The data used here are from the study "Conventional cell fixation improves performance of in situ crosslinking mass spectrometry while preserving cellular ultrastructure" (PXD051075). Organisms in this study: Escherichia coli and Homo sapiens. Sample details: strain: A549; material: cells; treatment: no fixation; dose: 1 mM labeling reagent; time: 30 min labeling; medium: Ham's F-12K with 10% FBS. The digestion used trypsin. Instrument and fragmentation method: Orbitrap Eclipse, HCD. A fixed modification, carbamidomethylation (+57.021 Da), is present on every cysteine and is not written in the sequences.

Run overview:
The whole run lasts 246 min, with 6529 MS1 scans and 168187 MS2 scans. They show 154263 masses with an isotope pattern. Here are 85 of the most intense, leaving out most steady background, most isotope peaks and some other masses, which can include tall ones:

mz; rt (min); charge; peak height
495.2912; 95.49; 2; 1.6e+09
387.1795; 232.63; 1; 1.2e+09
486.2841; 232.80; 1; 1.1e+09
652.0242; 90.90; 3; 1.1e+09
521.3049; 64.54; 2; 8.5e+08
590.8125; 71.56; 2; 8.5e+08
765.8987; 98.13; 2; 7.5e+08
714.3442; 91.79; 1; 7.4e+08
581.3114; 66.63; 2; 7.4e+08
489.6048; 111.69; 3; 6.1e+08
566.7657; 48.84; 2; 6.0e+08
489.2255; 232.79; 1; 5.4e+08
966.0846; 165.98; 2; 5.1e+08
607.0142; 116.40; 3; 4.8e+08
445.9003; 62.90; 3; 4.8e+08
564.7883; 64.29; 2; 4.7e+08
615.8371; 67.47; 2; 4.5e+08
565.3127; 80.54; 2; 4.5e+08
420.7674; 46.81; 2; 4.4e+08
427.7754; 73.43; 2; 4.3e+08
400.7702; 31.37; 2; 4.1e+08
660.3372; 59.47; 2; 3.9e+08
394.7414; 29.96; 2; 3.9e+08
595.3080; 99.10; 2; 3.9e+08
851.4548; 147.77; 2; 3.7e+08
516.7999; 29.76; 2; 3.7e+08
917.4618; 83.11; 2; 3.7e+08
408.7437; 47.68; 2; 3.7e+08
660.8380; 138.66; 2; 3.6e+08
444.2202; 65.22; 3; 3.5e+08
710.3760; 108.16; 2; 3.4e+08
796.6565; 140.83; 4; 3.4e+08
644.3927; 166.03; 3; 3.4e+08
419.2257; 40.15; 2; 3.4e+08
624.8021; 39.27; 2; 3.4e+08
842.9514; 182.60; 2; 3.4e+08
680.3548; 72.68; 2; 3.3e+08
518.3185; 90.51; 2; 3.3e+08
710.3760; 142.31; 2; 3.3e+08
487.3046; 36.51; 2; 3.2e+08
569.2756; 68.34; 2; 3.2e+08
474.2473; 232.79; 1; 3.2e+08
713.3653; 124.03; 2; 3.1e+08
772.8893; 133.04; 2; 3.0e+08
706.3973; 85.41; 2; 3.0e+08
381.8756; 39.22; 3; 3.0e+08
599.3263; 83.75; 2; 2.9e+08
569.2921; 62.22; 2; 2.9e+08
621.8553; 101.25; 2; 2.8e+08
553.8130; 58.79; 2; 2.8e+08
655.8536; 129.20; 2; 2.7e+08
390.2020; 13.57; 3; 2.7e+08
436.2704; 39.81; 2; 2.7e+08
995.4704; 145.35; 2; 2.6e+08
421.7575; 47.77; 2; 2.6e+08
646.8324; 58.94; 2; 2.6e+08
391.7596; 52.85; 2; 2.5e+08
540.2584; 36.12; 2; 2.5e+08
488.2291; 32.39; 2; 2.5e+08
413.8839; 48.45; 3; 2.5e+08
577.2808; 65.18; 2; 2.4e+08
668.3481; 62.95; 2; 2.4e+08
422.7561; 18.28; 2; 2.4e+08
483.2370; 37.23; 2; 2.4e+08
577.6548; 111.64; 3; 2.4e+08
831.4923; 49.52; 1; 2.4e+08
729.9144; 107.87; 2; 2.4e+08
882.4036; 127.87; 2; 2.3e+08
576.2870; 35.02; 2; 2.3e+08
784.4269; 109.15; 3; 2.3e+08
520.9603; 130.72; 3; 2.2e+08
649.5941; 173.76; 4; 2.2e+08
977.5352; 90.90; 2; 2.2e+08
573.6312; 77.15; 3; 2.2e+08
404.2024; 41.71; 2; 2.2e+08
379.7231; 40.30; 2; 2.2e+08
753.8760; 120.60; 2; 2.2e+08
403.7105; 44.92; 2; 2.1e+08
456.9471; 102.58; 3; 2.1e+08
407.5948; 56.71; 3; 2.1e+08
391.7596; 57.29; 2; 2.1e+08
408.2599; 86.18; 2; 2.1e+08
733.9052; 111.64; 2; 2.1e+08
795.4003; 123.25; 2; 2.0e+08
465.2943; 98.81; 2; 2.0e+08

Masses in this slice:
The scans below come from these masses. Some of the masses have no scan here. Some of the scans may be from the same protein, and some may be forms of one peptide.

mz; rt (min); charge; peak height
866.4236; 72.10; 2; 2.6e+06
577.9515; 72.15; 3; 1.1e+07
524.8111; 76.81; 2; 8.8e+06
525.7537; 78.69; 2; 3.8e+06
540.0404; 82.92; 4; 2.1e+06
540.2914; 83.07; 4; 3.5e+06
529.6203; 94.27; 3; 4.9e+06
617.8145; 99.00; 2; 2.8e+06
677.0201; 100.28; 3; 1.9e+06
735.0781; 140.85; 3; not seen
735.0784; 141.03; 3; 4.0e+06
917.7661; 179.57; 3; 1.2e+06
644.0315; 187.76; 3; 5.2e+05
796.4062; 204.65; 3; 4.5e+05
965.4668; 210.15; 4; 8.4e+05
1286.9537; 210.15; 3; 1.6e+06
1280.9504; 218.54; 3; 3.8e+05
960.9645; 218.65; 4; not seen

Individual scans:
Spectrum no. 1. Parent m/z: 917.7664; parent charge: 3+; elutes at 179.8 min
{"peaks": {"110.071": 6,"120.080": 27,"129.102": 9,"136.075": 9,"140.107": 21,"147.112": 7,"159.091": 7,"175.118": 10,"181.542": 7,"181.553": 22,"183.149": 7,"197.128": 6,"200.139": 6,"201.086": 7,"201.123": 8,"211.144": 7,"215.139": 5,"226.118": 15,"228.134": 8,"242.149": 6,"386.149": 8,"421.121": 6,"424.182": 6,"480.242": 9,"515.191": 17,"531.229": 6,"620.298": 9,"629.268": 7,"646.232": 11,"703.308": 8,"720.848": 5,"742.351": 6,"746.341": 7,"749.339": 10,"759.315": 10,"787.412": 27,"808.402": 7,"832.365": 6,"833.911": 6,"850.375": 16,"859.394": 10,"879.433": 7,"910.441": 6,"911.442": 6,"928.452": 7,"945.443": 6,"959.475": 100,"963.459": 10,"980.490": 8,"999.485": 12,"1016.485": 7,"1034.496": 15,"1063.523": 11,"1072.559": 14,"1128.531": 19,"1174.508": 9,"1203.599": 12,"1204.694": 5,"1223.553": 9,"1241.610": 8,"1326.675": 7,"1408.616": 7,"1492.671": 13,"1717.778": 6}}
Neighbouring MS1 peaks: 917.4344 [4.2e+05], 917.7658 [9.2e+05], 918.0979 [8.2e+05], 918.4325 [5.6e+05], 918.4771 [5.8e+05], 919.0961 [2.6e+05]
Possible peptides: {"K[Propionyl]CGETAFIAPQCEMIPIEWVCR": "70%", "[Propionyl]-KCGETAFIAPQCEMIPIEWVCR": "10%", "other": "20%"}
Source protein: Bifunctional phosphoribosylaminoimidazole carboxylase/phosphoribosylaminoimidazole succinocarboxamide synthetase (PAICS, P22234), if the peptide is right
Identified fragments for the first candidate: 175.118 y1, 620.298 y4, 749.339 y5, 959.475 y7, 480.242 y7++, 1072.559 y8, 1203.599 y9, 1492.671 y11, 1717.778 y13, 859.394 y13++, 703.308 b6, 850.375 b7, 963.459 b8, 1034.496 b9, 832.365 b7-H2O, 1016.485 b9-H2O, 183.149 int. IP-CO, 211.144 int. IP, 226.118 int. PQ, 386.149 int. PQC, 421.121 int. CEM, 515.191 int. PQCE, 646.232 int. PQCEM, 759.315 int. PQCEMI, 120.080 immonium F, 159.091 immonium W

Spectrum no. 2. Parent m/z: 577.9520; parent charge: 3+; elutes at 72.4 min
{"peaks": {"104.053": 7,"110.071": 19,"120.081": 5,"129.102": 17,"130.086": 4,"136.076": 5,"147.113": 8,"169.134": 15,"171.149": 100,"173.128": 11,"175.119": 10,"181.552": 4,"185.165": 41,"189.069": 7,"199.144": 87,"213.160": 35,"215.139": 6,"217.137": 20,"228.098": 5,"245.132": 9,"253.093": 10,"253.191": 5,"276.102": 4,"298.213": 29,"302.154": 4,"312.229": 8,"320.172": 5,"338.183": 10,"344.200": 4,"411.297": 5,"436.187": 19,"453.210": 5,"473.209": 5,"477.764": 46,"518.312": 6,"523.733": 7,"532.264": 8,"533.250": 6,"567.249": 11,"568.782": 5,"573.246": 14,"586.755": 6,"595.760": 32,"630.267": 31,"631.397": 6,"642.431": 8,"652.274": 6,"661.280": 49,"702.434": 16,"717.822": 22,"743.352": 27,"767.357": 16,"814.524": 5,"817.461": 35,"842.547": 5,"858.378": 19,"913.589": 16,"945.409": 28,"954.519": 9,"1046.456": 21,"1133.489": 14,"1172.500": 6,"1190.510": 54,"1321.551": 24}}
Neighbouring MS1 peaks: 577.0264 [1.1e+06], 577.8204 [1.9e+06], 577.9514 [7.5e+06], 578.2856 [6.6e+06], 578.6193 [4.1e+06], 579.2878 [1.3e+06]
Possible peptides: {"VVVLMGSTSDLGHCEK": "99%"}
Source protein: Bifunctional phosphoribosylaminoimidazole carboxylase/phosphoribosylaminoimidazole succinocarboxamide synthetase (PAICS, P22234)
Identified fragments: 147.113 y1, 436.187 y3, 573.246 y4, 630.267 y5, 743.352 y6, 858.378 y7, 945.409 y8, 473.209 y8++, 1046.456 y9, 523.733 y9++, 1133.489 y10, 567.249 y10++, 1190.510 y11, 595.760 y11++, 1321.551 y12, 661.280 y12++, 717.822 y13++, 767.357 y14++, 199.144 b2, 298.213 b3, 411.297 b4, 129.102 y1-H2O, 130.086 y1-NH3, 1172.500 y11-H2O, 586.755 y11-H2O++, 652.274 y12-H2O++, 171.149 a2, 185.165 int. VL-CO, 189.069 int. MG, 213.160 int. VL, 217.137 int. LM-CO, 245.132 int. LM, 276.102 int. MGS, 302.154 int. LMG, 312.229 int. VVL, 344.200 int. VLM, 104.053 immonium M, 110.071 immonium H
Probable second peptide in the scan: SLHDAIMIVR (2+, m/z 577.82): 175.119 y1, 338.183 b3, 453.210 b4, 518.312 y4, 631.397 y5, 702.434 y6, 817.461 y7, 954.519 y8

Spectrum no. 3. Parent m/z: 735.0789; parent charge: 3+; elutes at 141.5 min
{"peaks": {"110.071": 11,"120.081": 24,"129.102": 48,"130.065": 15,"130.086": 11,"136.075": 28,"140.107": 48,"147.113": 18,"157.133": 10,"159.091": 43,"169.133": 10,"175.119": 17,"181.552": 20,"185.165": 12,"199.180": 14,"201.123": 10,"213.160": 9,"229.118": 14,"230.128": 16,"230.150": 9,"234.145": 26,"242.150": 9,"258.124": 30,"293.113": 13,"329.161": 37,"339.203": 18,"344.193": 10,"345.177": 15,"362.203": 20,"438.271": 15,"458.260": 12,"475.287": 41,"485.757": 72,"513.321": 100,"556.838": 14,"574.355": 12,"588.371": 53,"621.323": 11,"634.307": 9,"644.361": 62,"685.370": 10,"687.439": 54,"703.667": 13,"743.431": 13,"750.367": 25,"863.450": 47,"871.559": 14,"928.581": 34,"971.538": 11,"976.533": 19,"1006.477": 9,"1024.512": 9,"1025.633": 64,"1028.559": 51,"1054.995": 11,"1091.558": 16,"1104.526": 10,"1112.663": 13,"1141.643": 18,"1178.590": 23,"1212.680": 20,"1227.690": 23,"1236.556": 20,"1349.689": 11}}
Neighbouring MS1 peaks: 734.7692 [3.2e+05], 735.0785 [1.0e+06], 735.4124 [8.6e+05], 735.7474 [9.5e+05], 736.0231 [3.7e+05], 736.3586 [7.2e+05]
Possible peptides: {"TKEVYELLDSPGK[Propionyl]VLLQSK": "90%"}
Source protein: Bifunctional phosphoribosylaminoimidazole carboxylase/phosphoribosylaminoimidazole succinocarboxamide synthetase (PAICS, P22234)
Identified fragments: 147.113 y1, 234.145 y2, 362.203 y3, 475.287 y4, 588.371 y5, 687.439 y6, 871.559 y7, 928.581 y8, 1025.633 y9, 513.321 y9++, 1112.663 y10, 556.838 y10++, 1227.690 y11, 230.150 b2, 458.260 b4, 621.323 b5, 750.367 b6, 863.450 b7, 976.533 b8, 1091.558 b9, 1178.590 b10, 129.102 y1-H2O, 130.086 y1-NH3, 344.193 y3-H2O, 345.177 y3-NH3, 185.165 int. VL-CO, 201.123 int. EV-CO, 213.160 int. VL, 229.118 int. EV, 242.150 int. GK[Propionyl], 293.113 int. YE, 339.203 int. PGK[Propionyl], 438.271 int. PGK[Propionyl]V, 136.075 immonium Y

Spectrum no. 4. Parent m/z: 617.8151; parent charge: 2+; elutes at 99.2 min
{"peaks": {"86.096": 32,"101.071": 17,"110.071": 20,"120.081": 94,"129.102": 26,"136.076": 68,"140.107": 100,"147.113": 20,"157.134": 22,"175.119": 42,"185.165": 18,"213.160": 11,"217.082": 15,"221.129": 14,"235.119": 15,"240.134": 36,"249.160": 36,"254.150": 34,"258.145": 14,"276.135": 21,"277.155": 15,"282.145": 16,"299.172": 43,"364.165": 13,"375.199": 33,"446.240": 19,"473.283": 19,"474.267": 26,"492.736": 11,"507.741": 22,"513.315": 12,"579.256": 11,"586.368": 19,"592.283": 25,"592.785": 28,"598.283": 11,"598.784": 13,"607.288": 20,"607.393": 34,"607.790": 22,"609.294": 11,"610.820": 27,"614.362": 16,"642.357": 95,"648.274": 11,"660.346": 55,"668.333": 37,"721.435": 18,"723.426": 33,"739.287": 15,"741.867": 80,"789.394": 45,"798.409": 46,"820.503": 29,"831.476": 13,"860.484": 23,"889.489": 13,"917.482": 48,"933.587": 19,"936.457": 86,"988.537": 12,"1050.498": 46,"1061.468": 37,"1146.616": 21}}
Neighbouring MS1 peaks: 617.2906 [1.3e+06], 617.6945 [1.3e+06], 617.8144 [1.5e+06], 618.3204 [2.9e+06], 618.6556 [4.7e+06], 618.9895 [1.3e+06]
Possible peptides: {"K[Propionyl]NFEWVAER": "90%"}
Source protein: Bifunctional phosphoribosylaminoimidazole carboxylase/phosphoribosylaminoimidazole succinocarboxamide synthetase (PAICS, P22234)
Identified fragments: 175.119 y1, 375.199 y3, 474.267 y4, 660.346 y5, 789.394 y6, 936.457 y7, 1050.498 y8, 299.172 b2, 446.240 b3, 282.145 b2-NH3, 157.134 a1, 120.081 immonium F

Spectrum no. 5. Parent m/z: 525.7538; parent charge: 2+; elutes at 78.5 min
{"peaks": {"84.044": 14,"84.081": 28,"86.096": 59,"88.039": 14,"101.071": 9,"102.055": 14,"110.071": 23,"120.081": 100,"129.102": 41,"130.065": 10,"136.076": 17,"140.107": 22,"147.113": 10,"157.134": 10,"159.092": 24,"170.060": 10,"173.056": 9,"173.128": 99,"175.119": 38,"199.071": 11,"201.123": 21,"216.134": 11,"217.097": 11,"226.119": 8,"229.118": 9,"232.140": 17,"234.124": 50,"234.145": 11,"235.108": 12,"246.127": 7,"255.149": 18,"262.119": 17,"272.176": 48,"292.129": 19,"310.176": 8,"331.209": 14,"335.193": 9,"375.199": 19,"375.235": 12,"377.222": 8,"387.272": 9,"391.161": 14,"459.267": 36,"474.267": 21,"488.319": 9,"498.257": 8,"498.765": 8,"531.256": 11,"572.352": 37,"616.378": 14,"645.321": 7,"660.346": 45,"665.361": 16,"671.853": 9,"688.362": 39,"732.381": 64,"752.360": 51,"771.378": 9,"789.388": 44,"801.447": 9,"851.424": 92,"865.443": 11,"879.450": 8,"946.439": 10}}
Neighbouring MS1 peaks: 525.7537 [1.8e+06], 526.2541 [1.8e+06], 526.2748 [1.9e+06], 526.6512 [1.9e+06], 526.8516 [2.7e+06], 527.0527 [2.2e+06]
Relative to scan 4, the neutral mass is about 184.12 Da lighter. The peaks in common include scan 4's y1, y3, y4, y5 and y6. Shifted by that mass: that scan's b3 to 262.119 (b2 here).
Possible peptides: {"NFEWVAER": "99%"}
Source protein: Bifunctional phosphoribosylaminoimidazole carboxylase/phosphoribosylaminoimidazole succinocarboxamide synthetase (PAICS, P22234)
Identified fragments: 175.119 y1, 375.199 y3, 474.267 y4, 660.346 y5, 789.388 y6, 262.119 b2, 391.161 b3, 771.378 y6-H2O, 234.124 a2, 84.044 immonium E-H2O, 102.055 immonium E, 120.081 immonium F, 159.092 immonium W

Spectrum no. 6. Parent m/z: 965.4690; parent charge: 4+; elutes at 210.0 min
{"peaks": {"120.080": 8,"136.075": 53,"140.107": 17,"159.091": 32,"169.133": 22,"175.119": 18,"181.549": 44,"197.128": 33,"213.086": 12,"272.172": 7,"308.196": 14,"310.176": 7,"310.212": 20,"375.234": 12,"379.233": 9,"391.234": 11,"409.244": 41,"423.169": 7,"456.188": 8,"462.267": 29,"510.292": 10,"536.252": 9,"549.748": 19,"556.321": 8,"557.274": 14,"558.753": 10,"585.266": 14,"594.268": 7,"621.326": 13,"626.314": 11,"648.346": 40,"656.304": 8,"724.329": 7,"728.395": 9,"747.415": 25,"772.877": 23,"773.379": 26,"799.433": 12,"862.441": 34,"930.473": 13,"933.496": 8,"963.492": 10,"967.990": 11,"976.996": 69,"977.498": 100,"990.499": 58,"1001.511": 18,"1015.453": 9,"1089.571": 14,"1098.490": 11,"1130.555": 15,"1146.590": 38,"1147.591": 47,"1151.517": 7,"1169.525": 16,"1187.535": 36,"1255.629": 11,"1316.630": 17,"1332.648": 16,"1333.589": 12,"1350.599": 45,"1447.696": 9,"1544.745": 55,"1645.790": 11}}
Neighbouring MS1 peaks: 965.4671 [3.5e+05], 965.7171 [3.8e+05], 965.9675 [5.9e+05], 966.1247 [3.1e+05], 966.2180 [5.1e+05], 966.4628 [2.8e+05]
Possible peptides: {"SN[Deamidated]GLGPVMSGNTAYPVISCPPLTPDWGVQDVWSSLR": "90%"}
Source protein: Bifunctional phosphoribosylaminoimidazole carboxylase/phosphoribosylaminoimidazole succinocarboxamide synthetase (PAICS, P22234)
Identified fragments: 175.119 y1, 375.234 y3, 462.267 y4, 648.346 y5, 747.415 y6, 862.441 y7, 990.499 y8, 1089.571 y9, 1146.590 y10, 1447.696 y12, 1544.745 y13, 772.877 y13++, 1645.790 y14, 976.996 y17++, 626.314 b7, 1015.453 b11, 1187.535 b13, 1350.599 b14, 967.990 y17-H2O++, 1098.490 b12-H2O, 1169.525 b13-H2O, 169.133 int. PV-CO, 197.128 int. PV, 213.086 int. PD, 308.196 int. PPL, 310.212 int. PVI, 409.244 int. PPLT, 456.188 int. PDWG, 557.274 int. PVISC, 621.326 int. PPLTPD, 136.075 immonium Y, 159.091 immonium W, 773.379 y13++ iso1, 977.498 y17++ iso1, 1147.591 y10 iso1

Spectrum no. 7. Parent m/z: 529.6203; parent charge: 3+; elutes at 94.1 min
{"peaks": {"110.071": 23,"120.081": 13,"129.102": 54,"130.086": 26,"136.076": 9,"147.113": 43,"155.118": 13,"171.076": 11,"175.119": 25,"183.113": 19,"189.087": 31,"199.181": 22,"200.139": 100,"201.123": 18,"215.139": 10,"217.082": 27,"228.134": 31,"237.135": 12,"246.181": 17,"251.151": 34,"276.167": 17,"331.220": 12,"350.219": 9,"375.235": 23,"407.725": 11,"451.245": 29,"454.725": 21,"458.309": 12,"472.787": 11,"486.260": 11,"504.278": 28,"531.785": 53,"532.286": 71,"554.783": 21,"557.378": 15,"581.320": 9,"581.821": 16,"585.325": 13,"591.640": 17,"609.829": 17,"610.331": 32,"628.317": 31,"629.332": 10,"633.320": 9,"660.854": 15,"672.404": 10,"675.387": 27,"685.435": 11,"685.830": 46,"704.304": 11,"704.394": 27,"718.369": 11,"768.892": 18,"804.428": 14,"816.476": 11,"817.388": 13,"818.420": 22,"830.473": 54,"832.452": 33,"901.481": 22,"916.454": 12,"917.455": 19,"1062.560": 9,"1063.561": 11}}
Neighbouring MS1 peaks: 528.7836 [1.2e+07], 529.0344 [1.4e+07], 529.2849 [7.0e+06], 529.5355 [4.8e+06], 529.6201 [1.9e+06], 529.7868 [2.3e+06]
Possible peptides: {"DLKEVTPEGLQMVK": "99%"}
Source protein: Bifunctional phosphoribosylaminoimidazole carboxylase/phosphoribosylaminoimidazole succinocarboxamide synthetase (PAICS, P22234)
Identified fragments: 147.113 y1, 246.181 y2, 675.387 y6, 804.428 y7, 901.481 y8, 451.245 y8++, 486.260 b4, 585.325 b5, 129.102 y1-H2O, 130.086 y1-NH3, 201.123 a2

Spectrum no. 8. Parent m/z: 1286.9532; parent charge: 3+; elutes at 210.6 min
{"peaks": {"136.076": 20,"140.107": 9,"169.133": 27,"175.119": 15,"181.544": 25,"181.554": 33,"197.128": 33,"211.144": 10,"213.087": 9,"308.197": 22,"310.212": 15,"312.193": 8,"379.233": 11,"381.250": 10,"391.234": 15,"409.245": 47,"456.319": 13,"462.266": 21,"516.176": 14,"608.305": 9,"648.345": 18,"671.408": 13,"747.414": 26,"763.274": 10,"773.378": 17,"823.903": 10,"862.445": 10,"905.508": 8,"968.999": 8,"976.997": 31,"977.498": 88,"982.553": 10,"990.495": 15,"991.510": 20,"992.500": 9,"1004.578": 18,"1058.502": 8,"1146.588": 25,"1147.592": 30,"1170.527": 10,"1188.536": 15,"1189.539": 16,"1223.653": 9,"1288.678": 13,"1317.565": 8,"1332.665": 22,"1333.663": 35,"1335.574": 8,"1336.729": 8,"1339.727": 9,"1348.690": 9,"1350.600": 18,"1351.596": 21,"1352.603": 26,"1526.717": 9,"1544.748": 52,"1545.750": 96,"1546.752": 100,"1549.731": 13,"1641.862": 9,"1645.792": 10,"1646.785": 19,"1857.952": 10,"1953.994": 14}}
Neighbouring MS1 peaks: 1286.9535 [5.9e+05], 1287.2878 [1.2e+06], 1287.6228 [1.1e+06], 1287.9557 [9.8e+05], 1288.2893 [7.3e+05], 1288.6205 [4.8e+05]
Possible peptides: {"SN[Deamidated]GLGPVMSGNTAYPVISCPPLTPDWGVQDVWSSLR": "25%", "SNGLGPVMSGNTAYPVISCPPLTPDWGVQ[Deamidated]DVWSSLR": "25%", "other": "50%"}
Source protein: Bifunctional phosphoribosylaminoimidazole carboxylase/phosphoribosylaminoimidazole succinocarboxamide synthetase (PAICS, P22234), if the peptide is right
Identified fragments for the first candidate: 175.119 y1, 462.266 y4, 648.345 y5, 747.414 y6, 862.445 y7, 990.495 y8, 1146.588 y10, 1332.665 y11, 1544.748 y13, 1645.792 y14, 976.997 y17++, 1350.600 b14, 608.305 b7-H2O, 308.197 int. PPL, 310.212 int. PVI, 312.193 int. PLT, 409.245 int. PPLT, 136.076 immonium Y, 1147.592 y10 iso1, 1333.663 y11 iso1, 1351.596 b14 iso1, 1352.603 b14 iso2, 1545.750 y13 iso1, 1546.752 y13 iso2, 1646.785 y14 iso1

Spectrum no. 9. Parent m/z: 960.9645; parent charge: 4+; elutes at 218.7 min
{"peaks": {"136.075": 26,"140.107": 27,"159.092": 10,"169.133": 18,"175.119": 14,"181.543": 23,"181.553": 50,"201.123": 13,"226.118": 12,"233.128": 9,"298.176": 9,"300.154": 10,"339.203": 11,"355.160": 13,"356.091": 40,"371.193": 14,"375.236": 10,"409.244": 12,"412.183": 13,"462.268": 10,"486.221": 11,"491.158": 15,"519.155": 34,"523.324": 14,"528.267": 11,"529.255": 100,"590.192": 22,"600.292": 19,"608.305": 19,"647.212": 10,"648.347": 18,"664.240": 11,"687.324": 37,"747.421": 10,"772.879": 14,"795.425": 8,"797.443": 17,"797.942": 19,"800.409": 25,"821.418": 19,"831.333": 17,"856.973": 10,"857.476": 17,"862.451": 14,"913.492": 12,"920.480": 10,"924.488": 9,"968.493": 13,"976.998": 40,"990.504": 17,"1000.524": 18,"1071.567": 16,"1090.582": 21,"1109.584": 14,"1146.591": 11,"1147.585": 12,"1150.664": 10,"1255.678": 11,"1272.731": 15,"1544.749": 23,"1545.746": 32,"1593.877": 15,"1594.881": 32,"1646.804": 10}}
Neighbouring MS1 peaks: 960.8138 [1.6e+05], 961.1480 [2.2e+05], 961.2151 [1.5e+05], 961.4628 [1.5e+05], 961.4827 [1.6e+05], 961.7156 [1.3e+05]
Possible peptides: {"SN[Ammonia-loss]GLGPVMSGNTAYPVISCPPLTPDWGVQDVWSSLR": "35%", "other": "65%"}
Source protein: Bifunctional phosphoribosylaminoimidazole carboxylase/phosphoribosylaminoimidazole succinocarboxamide synthetase (PAICS, P22234), if the peptide is right
Identified fragments: 175.119 y1, 375.236 y3, 462.268 y4, 648.347 y5, 747.421 y6, 862.451 y7, 990.504 y8, 1146.591 y10, 1544.749 y13, 772.879 y13++, 976.998 y17++, 355.160 b4, 412.183 b5, 608.305 b7, 1071.567 y9-H2O, 968.493 y17-NH3++, 409.244 int. PPLT, 136.075 immonium Y, 159.092 immonium W, 1147.585 y10 iso1, 1545.746 y13 iso1

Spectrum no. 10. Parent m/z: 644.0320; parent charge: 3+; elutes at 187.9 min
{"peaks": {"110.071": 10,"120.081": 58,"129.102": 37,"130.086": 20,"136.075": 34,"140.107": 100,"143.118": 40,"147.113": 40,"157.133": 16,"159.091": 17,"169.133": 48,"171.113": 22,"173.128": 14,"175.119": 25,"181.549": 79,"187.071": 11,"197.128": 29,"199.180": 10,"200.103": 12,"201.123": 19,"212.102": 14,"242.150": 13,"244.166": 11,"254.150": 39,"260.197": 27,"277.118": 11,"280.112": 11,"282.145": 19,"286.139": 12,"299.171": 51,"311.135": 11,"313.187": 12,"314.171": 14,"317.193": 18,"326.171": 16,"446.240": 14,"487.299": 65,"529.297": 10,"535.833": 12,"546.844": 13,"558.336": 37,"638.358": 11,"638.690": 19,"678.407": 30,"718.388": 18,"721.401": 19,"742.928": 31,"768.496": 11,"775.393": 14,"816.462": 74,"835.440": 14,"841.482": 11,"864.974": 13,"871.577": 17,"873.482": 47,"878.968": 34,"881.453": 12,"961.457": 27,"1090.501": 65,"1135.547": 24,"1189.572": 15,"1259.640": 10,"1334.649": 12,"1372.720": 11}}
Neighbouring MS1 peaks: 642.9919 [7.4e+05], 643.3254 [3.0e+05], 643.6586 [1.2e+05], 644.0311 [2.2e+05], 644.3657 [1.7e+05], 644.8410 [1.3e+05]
Possible peptides: {"K[Propionyl]NFEWVAERVELLLK": "90%"}
Source protein: Bifunctional phosphoribosylaminoimidazole carboxylase/phosphoribosylaminoimidazole succinocarboxamide synthetase (PAICS, P22234)
Identified fragments: 147.113 y1, 260.197 y2, 535.833 y9++, 678.407 y11++, 742.928 y12++, 816.462 y13++, 873.482 y14++, 299.171 b2, 446.240 b3, 129.102 y1-H2O, 130.086 y1-NH3, 864.974 y14-NH3++, 282.145 b2-NH3, 157.133 a1, 638.358 p-NH3+++, 120.081 immonium F, 159.091 immonium W, 638.690 p-NH3+++ iso1

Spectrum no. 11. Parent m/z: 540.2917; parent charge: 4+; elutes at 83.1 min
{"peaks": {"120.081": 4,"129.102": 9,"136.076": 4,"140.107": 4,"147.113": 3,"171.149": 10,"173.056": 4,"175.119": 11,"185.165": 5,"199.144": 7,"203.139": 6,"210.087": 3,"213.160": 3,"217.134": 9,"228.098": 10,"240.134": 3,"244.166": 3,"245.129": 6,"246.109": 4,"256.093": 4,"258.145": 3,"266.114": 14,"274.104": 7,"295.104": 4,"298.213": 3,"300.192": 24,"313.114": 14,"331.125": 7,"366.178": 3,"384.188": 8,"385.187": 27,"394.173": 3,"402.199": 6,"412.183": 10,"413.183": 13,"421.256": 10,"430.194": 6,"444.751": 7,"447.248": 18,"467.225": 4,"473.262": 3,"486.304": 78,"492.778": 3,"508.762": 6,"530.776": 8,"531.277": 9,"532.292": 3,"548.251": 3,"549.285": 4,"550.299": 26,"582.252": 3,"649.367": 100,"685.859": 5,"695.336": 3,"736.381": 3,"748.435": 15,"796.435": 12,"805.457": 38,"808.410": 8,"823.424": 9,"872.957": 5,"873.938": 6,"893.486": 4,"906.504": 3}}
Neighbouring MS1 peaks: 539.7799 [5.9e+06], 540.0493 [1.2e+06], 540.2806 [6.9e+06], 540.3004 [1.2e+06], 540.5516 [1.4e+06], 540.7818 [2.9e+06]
Possible peptides: {"VVVLMGSTSDLGHCEKIK[Propionyl]K picked at isotope +1": "20%", "VVVLMGSTSDLGHCEK[Propionyl]IKK picked at isotope +1": "15%", "other": "65%"}
Source protein: Bifunctional phosphoribosylaminoimidazole carboxylase/phosphoribosylaminoimidazole succinocarboxamide synthetase (PAICS, P22234), if the peptide is right
Identified fragments for the first candidate: 147.113 y1, 685.859 y11++, 736.381 y12++, 808.410 y14++, 873.938 y15++, 199.144 b2, 298.213 b3, 129.102 y1-H2O, 171.149 a2

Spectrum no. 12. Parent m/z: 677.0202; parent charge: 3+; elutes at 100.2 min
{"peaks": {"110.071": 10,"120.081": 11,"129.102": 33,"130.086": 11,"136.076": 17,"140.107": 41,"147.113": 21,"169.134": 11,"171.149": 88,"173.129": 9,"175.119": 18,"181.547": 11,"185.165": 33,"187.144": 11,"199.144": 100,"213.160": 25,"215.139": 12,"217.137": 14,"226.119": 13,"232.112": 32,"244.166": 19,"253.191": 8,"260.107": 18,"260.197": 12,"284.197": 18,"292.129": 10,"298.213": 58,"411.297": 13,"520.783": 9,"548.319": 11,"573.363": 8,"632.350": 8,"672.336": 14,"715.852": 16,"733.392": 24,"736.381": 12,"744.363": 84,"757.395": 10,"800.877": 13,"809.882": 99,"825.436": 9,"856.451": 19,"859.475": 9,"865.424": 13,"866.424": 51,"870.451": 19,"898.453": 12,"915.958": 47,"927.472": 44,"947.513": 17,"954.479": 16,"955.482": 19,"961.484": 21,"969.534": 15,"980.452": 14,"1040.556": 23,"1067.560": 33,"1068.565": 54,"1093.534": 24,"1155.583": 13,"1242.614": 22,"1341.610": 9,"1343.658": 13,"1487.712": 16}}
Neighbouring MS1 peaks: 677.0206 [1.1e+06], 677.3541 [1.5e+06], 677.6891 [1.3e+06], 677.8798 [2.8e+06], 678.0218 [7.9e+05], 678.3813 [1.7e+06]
Against scan 2, this peptide measures about 297.20 Da heavier. Recurring here: scan 2's b2, b3, b4 and y1. Moved by the same mass: that scan's y3 to 733.392 (y5 here), y4 to 870.451 (y6 here), y5 to 927.472 (y7 here), y6 to 1040.556 (y8 here), y7 to 1155.583 (y9 here).
Possible peptides: {"VVVLMGSTSDLGHCEK[Propionyl]IK": "85%", "other": "15%"}
Source protein: Bifunctional phosphoribosylaminoimidazole carboxylase/phosphoribosylaminoimidazole succinocarboxamide synthetase (PAICS, P22234)
Identified fragments: 147.113 y1, 260.197 y2, 573.363 y4, 733.392 y5, 870.451 y6, 927.472 y7, 1040.556 y8, 520.783 y8++, 1155.583 y9, 1242.614 y10, 1343.658 y11, 672.336 y11++, 715.852 y12++, 1487.712 y13, 744.363 y13++, 809.882 y14++, 866.424 y15++, 915.958 y16++, 199.144 b2, 298.213 b3, 411.297 b4, 129.102 y1-H2O, 130.086 y1-NH3, 800.877 y14-H2O++, 171.149 a2, 185.165 int. VL-CO, 213.160 int. VL, 110.071 immonium H

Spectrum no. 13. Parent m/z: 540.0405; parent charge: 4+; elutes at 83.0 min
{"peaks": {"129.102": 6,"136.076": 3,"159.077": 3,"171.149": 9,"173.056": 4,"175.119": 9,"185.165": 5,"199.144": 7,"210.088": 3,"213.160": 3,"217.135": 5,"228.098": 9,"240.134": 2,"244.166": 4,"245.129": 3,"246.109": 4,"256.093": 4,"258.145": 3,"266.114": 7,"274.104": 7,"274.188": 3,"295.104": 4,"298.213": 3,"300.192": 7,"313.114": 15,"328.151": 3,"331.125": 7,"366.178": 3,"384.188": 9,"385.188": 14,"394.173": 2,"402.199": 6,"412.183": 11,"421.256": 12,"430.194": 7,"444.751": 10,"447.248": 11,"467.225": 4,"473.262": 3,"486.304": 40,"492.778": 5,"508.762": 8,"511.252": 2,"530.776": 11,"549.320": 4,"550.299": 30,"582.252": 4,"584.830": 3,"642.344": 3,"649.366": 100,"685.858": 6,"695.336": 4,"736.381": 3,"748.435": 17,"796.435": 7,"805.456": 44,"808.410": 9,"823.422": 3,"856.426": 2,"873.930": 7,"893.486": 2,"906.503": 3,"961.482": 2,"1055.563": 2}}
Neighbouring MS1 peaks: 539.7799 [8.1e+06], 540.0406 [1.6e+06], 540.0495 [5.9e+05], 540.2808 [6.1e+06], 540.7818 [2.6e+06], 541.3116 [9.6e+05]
Possible peptides: {"VVVLMGSTSDLGHCEKIK[Propionyl]K": "20%", "VVVLMGSTSDLGHCEK[Propionyl]IKK": "10%", "other": "70%"}
Source protein: Bifunctional phosphoribosylaminoimidazole carboxylase/phosphoribosylaminoimidazole succinocarboxamide synthetase (PAICS, P22234), if the peptide is right
Identified fragments for the first candidate: 1055.563 y8, 584.830 y9++, 642.344 y10++, 685.858 y11++, 736.381 y12++, 808.410 y14++, 873.930 y15++, 199.144 b2, 298.213 b3, 129.102 y1-H2O, 171.149 a2

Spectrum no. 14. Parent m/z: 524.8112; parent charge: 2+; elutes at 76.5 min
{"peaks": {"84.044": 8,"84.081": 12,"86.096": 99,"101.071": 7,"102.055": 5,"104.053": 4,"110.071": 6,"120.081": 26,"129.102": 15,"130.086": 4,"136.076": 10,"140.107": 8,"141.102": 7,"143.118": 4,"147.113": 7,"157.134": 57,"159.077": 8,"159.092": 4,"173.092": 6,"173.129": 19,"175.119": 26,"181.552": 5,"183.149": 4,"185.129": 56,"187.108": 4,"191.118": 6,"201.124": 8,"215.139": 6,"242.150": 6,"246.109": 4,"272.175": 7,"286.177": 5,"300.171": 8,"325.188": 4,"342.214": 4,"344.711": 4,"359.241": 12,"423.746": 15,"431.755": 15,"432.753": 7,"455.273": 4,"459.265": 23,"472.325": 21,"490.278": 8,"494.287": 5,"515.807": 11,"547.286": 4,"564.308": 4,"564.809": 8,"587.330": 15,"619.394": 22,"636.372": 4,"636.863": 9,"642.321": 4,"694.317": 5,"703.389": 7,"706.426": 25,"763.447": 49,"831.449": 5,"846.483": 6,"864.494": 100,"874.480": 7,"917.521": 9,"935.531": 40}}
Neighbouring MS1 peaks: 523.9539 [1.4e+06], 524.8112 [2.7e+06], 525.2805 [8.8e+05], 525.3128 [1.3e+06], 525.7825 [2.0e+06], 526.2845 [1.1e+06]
Possible peptides: {"IATGSFLK[Propionyl]R": "90%"}
Source protein: Bifunctional phosphoribosylaminoimidazole carboxylase/phosphoribosylaminoimidazole succinocarboxamide synthetase (PAICS, P22234)
Identified fragments: 175.119 y1, 359.241 y2, 472.325 y3, 619.394 y4, 706.426 y5, 763.447 y6, 864.494 y7, 432.753 y7++, 935.531 y8, 185.129 b2, 286.177 b3, 342.214 y2-NH3, 344.711 y5-H2O++, 846.483 y7-H2O, 423.746 y7-H2O++, 917.521 y8-H2O, 459.265 y8-H2O++, 325.188 b4-H2O, 157.134 a2, 515.807 p-H2O++, 159.077 int. TG, 173.092 int. AT, 246.109 int. TGS, 86.096 immonium L/I, 120.081 immonium F

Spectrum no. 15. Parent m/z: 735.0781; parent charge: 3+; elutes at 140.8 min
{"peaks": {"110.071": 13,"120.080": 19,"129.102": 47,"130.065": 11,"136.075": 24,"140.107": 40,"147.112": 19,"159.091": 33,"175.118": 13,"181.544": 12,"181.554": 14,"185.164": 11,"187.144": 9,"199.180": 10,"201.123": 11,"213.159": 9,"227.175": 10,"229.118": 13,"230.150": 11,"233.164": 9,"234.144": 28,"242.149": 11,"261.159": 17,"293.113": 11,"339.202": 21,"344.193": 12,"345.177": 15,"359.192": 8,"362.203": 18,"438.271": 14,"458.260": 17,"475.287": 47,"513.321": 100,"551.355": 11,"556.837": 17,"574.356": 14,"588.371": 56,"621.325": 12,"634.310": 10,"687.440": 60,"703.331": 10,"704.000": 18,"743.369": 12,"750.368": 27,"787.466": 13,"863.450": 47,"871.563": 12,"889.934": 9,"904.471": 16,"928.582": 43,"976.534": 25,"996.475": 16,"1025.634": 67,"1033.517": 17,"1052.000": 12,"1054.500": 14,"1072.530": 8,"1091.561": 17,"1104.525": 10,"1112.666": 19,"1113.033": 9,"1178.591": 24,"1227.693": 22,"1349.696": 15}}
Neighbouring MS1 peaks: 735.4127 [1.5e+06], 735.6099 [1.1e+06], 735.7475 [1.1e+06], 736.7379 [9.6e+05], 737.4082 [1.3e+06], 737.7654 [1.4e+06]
The same precursor as scan 3. Shared peaks include that scan's y6, y7, y8, y9, y9++, y10, y10++ and y11.
Possible peptides: {"TKEVYELLDSPGK[Propionyl]VLLQSK": "90%"}
Source protein: Bifunctional phosphoribosylaminoimidazole carboxylase/phosphoribosylaminoimidazole succinocarboxamide synthetase (PAICS, P22234)
Identified fragments: 147.112 y1, 234.144 y2, 362.203 y3, 475.287 y4, 588.371 y5, 687.440 y6, 871.563 y7, 928.582 y8, 1025.634 y9, 513.321 y9++, 1112.666 y10, 556.837 y10++, 1227.693 y11, 230.150 b2, 359.192 b3, 458.260 b4, 621.325 b5, 750.368 b6, 863.450 b7, 976.534 b8, 1091.561 b9, 1178.591 b10, 129.102 y1-H2O, 344.193 y3-H2O, 345.177 y3-NH3, 185.164 int. VL-CO, 199.180 int. LL-CO, 201.123 int. EV-CO, 213.159 int. VL, 227.175 int. LL, 229.118 int. EV, 242.149 int. GK[Propionyl], 293.113 int. YE, 339.202 int. PGK[Propionyl], 438.271 int. PGK[Propionyl]V, 551.355 int. PGK[Propionyl]VL, 136.075 immonium Y

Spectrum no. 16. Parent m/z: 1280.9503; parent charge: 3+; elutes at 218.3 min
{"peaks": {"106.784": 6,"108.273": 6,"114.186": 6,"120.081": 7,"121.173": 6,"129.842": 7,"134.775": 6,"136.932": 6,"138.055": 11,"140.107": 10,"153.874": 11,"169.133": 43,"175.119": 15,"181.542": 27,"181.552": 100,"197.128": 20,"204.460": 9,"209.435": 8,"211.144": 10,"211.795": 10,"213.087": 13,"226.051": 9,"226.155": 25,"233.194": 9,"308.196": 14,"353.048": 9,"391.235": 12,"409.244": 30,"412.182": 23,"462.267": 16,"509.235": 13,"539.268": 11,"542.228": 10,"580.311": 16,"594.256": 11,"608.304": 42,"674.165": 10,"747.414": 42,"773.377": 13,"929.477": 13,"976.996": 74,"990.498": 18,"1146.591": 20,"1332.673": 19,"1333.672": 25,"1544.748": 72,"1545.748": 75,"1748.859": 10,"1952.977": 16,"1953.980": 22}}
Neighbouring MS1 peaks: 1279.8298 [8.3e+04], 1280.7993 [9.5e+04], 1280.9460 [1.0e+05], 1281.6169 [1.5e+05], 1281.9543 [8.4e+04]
Possible peptides: {"SN[Ammonia-loss]GLGPVMSGNTAYPVISCPPLTPDWGVQDVWSSLR": "35%", "other": "65%"}
Source protein: Bifunctional phosphoribosylaminoimidazole carboxylase/phosphoribosylaminoimidazole succinocarboxamide synthetase (PAICS, P22234), if the peptide is right
Identified fragments: 175.119 y1, 462.267 y4, 747.414 y6, 990.498 y8, 1146.591 y10, 1332.673 y11, 1544.748 y13, 1952.977 y17, 976.996 y17++, 412.182 b5, 509.235 b6, 608.304 b7, 580.311 a7, 308.196 int. PPL, 409.244 int. PPLT, 1333.672 y11 iso1, 1545.748 y13 iso1, 1953.980 y17 iso1

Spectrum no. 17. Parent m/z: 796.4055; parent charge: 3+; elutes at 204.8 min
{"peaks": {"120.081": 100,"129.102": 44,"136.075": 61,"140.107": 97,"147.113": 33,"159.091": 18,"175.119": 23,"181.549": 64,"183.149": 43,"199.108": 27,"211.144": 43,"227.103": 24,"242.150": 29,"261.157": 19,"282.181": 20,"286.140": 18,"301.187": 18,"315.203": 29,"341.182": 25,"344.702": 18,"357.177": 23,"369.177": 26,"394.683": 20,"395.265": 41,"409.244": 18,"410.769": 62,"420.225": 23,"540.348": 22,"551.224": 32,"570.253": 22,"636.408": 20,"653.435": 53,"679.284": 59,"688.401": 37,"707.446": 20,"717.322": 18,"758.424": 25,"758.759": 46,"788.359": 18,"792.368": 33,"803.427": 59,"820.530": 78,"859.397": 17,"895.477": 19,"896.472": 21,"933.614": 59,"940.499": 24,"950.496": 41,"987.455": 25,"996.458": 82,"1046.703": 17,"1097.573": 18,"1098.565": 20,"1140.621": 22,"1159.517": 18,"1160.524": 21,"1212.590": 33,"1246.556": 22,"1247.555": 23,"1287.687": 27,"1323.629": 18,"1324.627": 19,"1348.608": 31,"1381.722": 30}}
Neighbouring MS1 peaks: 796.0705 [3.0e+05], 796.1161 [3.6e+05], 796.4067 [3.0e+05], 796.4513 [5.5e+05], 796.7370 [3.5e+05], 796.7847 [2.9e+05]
Possible peptides: {"PEGSAQFAAQIFGLSNHLVWSK": "90%"}
Source protein: Bifunctional phosphoribosylaminoimidazole carboxylase/phosphoribosylaminoimidazole succinocarboxamide synthetase (PAICS, P22234)
Identified fragments: 147.113 y1, 420.225 y3, 1140.621 y10, 1287.687 y11, 227.103 b2, 570.253 b6, 717.322 b7, 788.359 b8, 859.397 b9, 987.455 b10, 129.102 y1-H2O, 199.108 a2, 120.081 immonium F, 159.091 immonium W

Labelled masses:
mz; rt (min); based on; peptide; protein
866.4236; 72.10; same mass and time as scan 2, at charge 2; VVVLMGSTSDLGHCEK; PAICS
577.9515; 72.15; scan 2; VVVLMGSTSDLGHCEK; PAICS
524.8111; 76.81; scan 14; IATGSFLK[Propionyl]R; PAICS
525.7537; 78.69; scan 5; NFEWVAER; PAICS
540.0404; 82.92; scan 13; VVVLMGSTSDLGHCEKIK[Propionyl]K (only a guess); PAICS, if the peptide is right
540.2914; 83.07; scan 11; VVVLMGSTSDLGHCEKIK[Propionyl]K picked at isotope +1 (only a guess); PAICS, if the peptide is right
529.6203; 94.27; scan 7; DLKEVTPEGLQMVK; PAICS
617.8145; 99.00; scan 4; K[Propionyl]NFEWVAER; PAICS
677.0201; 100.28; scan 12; VVVLMGSTSDLGHCEK[Propionyl]IK; PAICS
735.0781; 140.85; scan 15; TKEVYELLDSPGK[Propionyl]VLLQSK; PAICS
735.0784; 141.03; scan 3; TKEVYELLDSPGK[Propionyl]VLLQSK; PAICS
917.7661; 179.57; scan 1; K[Propionyl]CGETAFIAPQCEMIPIEWVCR (uncertain); PAICS, if the peptide is right
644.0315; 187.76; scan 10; K[Propionyl]NFEWVAERVELLLK; PAICS
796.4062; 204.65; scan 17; PEGSAQFAAQIFGLSNHLVWSK; PAICS
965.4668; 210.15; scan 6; SN[Deamidated]GLGPVMSGNTAYPVISCPPLTPDWGVQDVWSSLR; PAICS
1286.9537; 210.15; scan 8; SN[Deamidated]GLGPVMSGNTAYPVISCPPLTPDWGVQDVWSSLR (only a guess); PAICS, if the peptide is right
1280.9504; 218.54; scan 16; SN[Ammonia-loss]GLGPVMSGNTAYPVISCPPLTPDWGVQDVWSSLR (only a guess); PAICS, if the peptide is right
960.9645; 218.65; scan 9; SN[Ammonia-loss]GLGPVMSGNTAYPVISCPPLTPDWGVQDVWSSLR (only a guess); PAICS, if the peptide is right

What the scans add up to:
- Scans 2, 3, 4, 5, 6, 7, 10, 12, 14, 15 and 17: 10 peptides of Bifunctional phosphoribosylaminoimidazole carboxylase/phosphoribosylaminoimidazole succinocarboxamide synthetase (PAICS, P22234). These scans cover residues 18-36, 103-111, 233-261, 268-285, 332-367 and 380-401 of its 425 residues. Scans 1, 8, 9, 11, 13 and 16 may belong here too.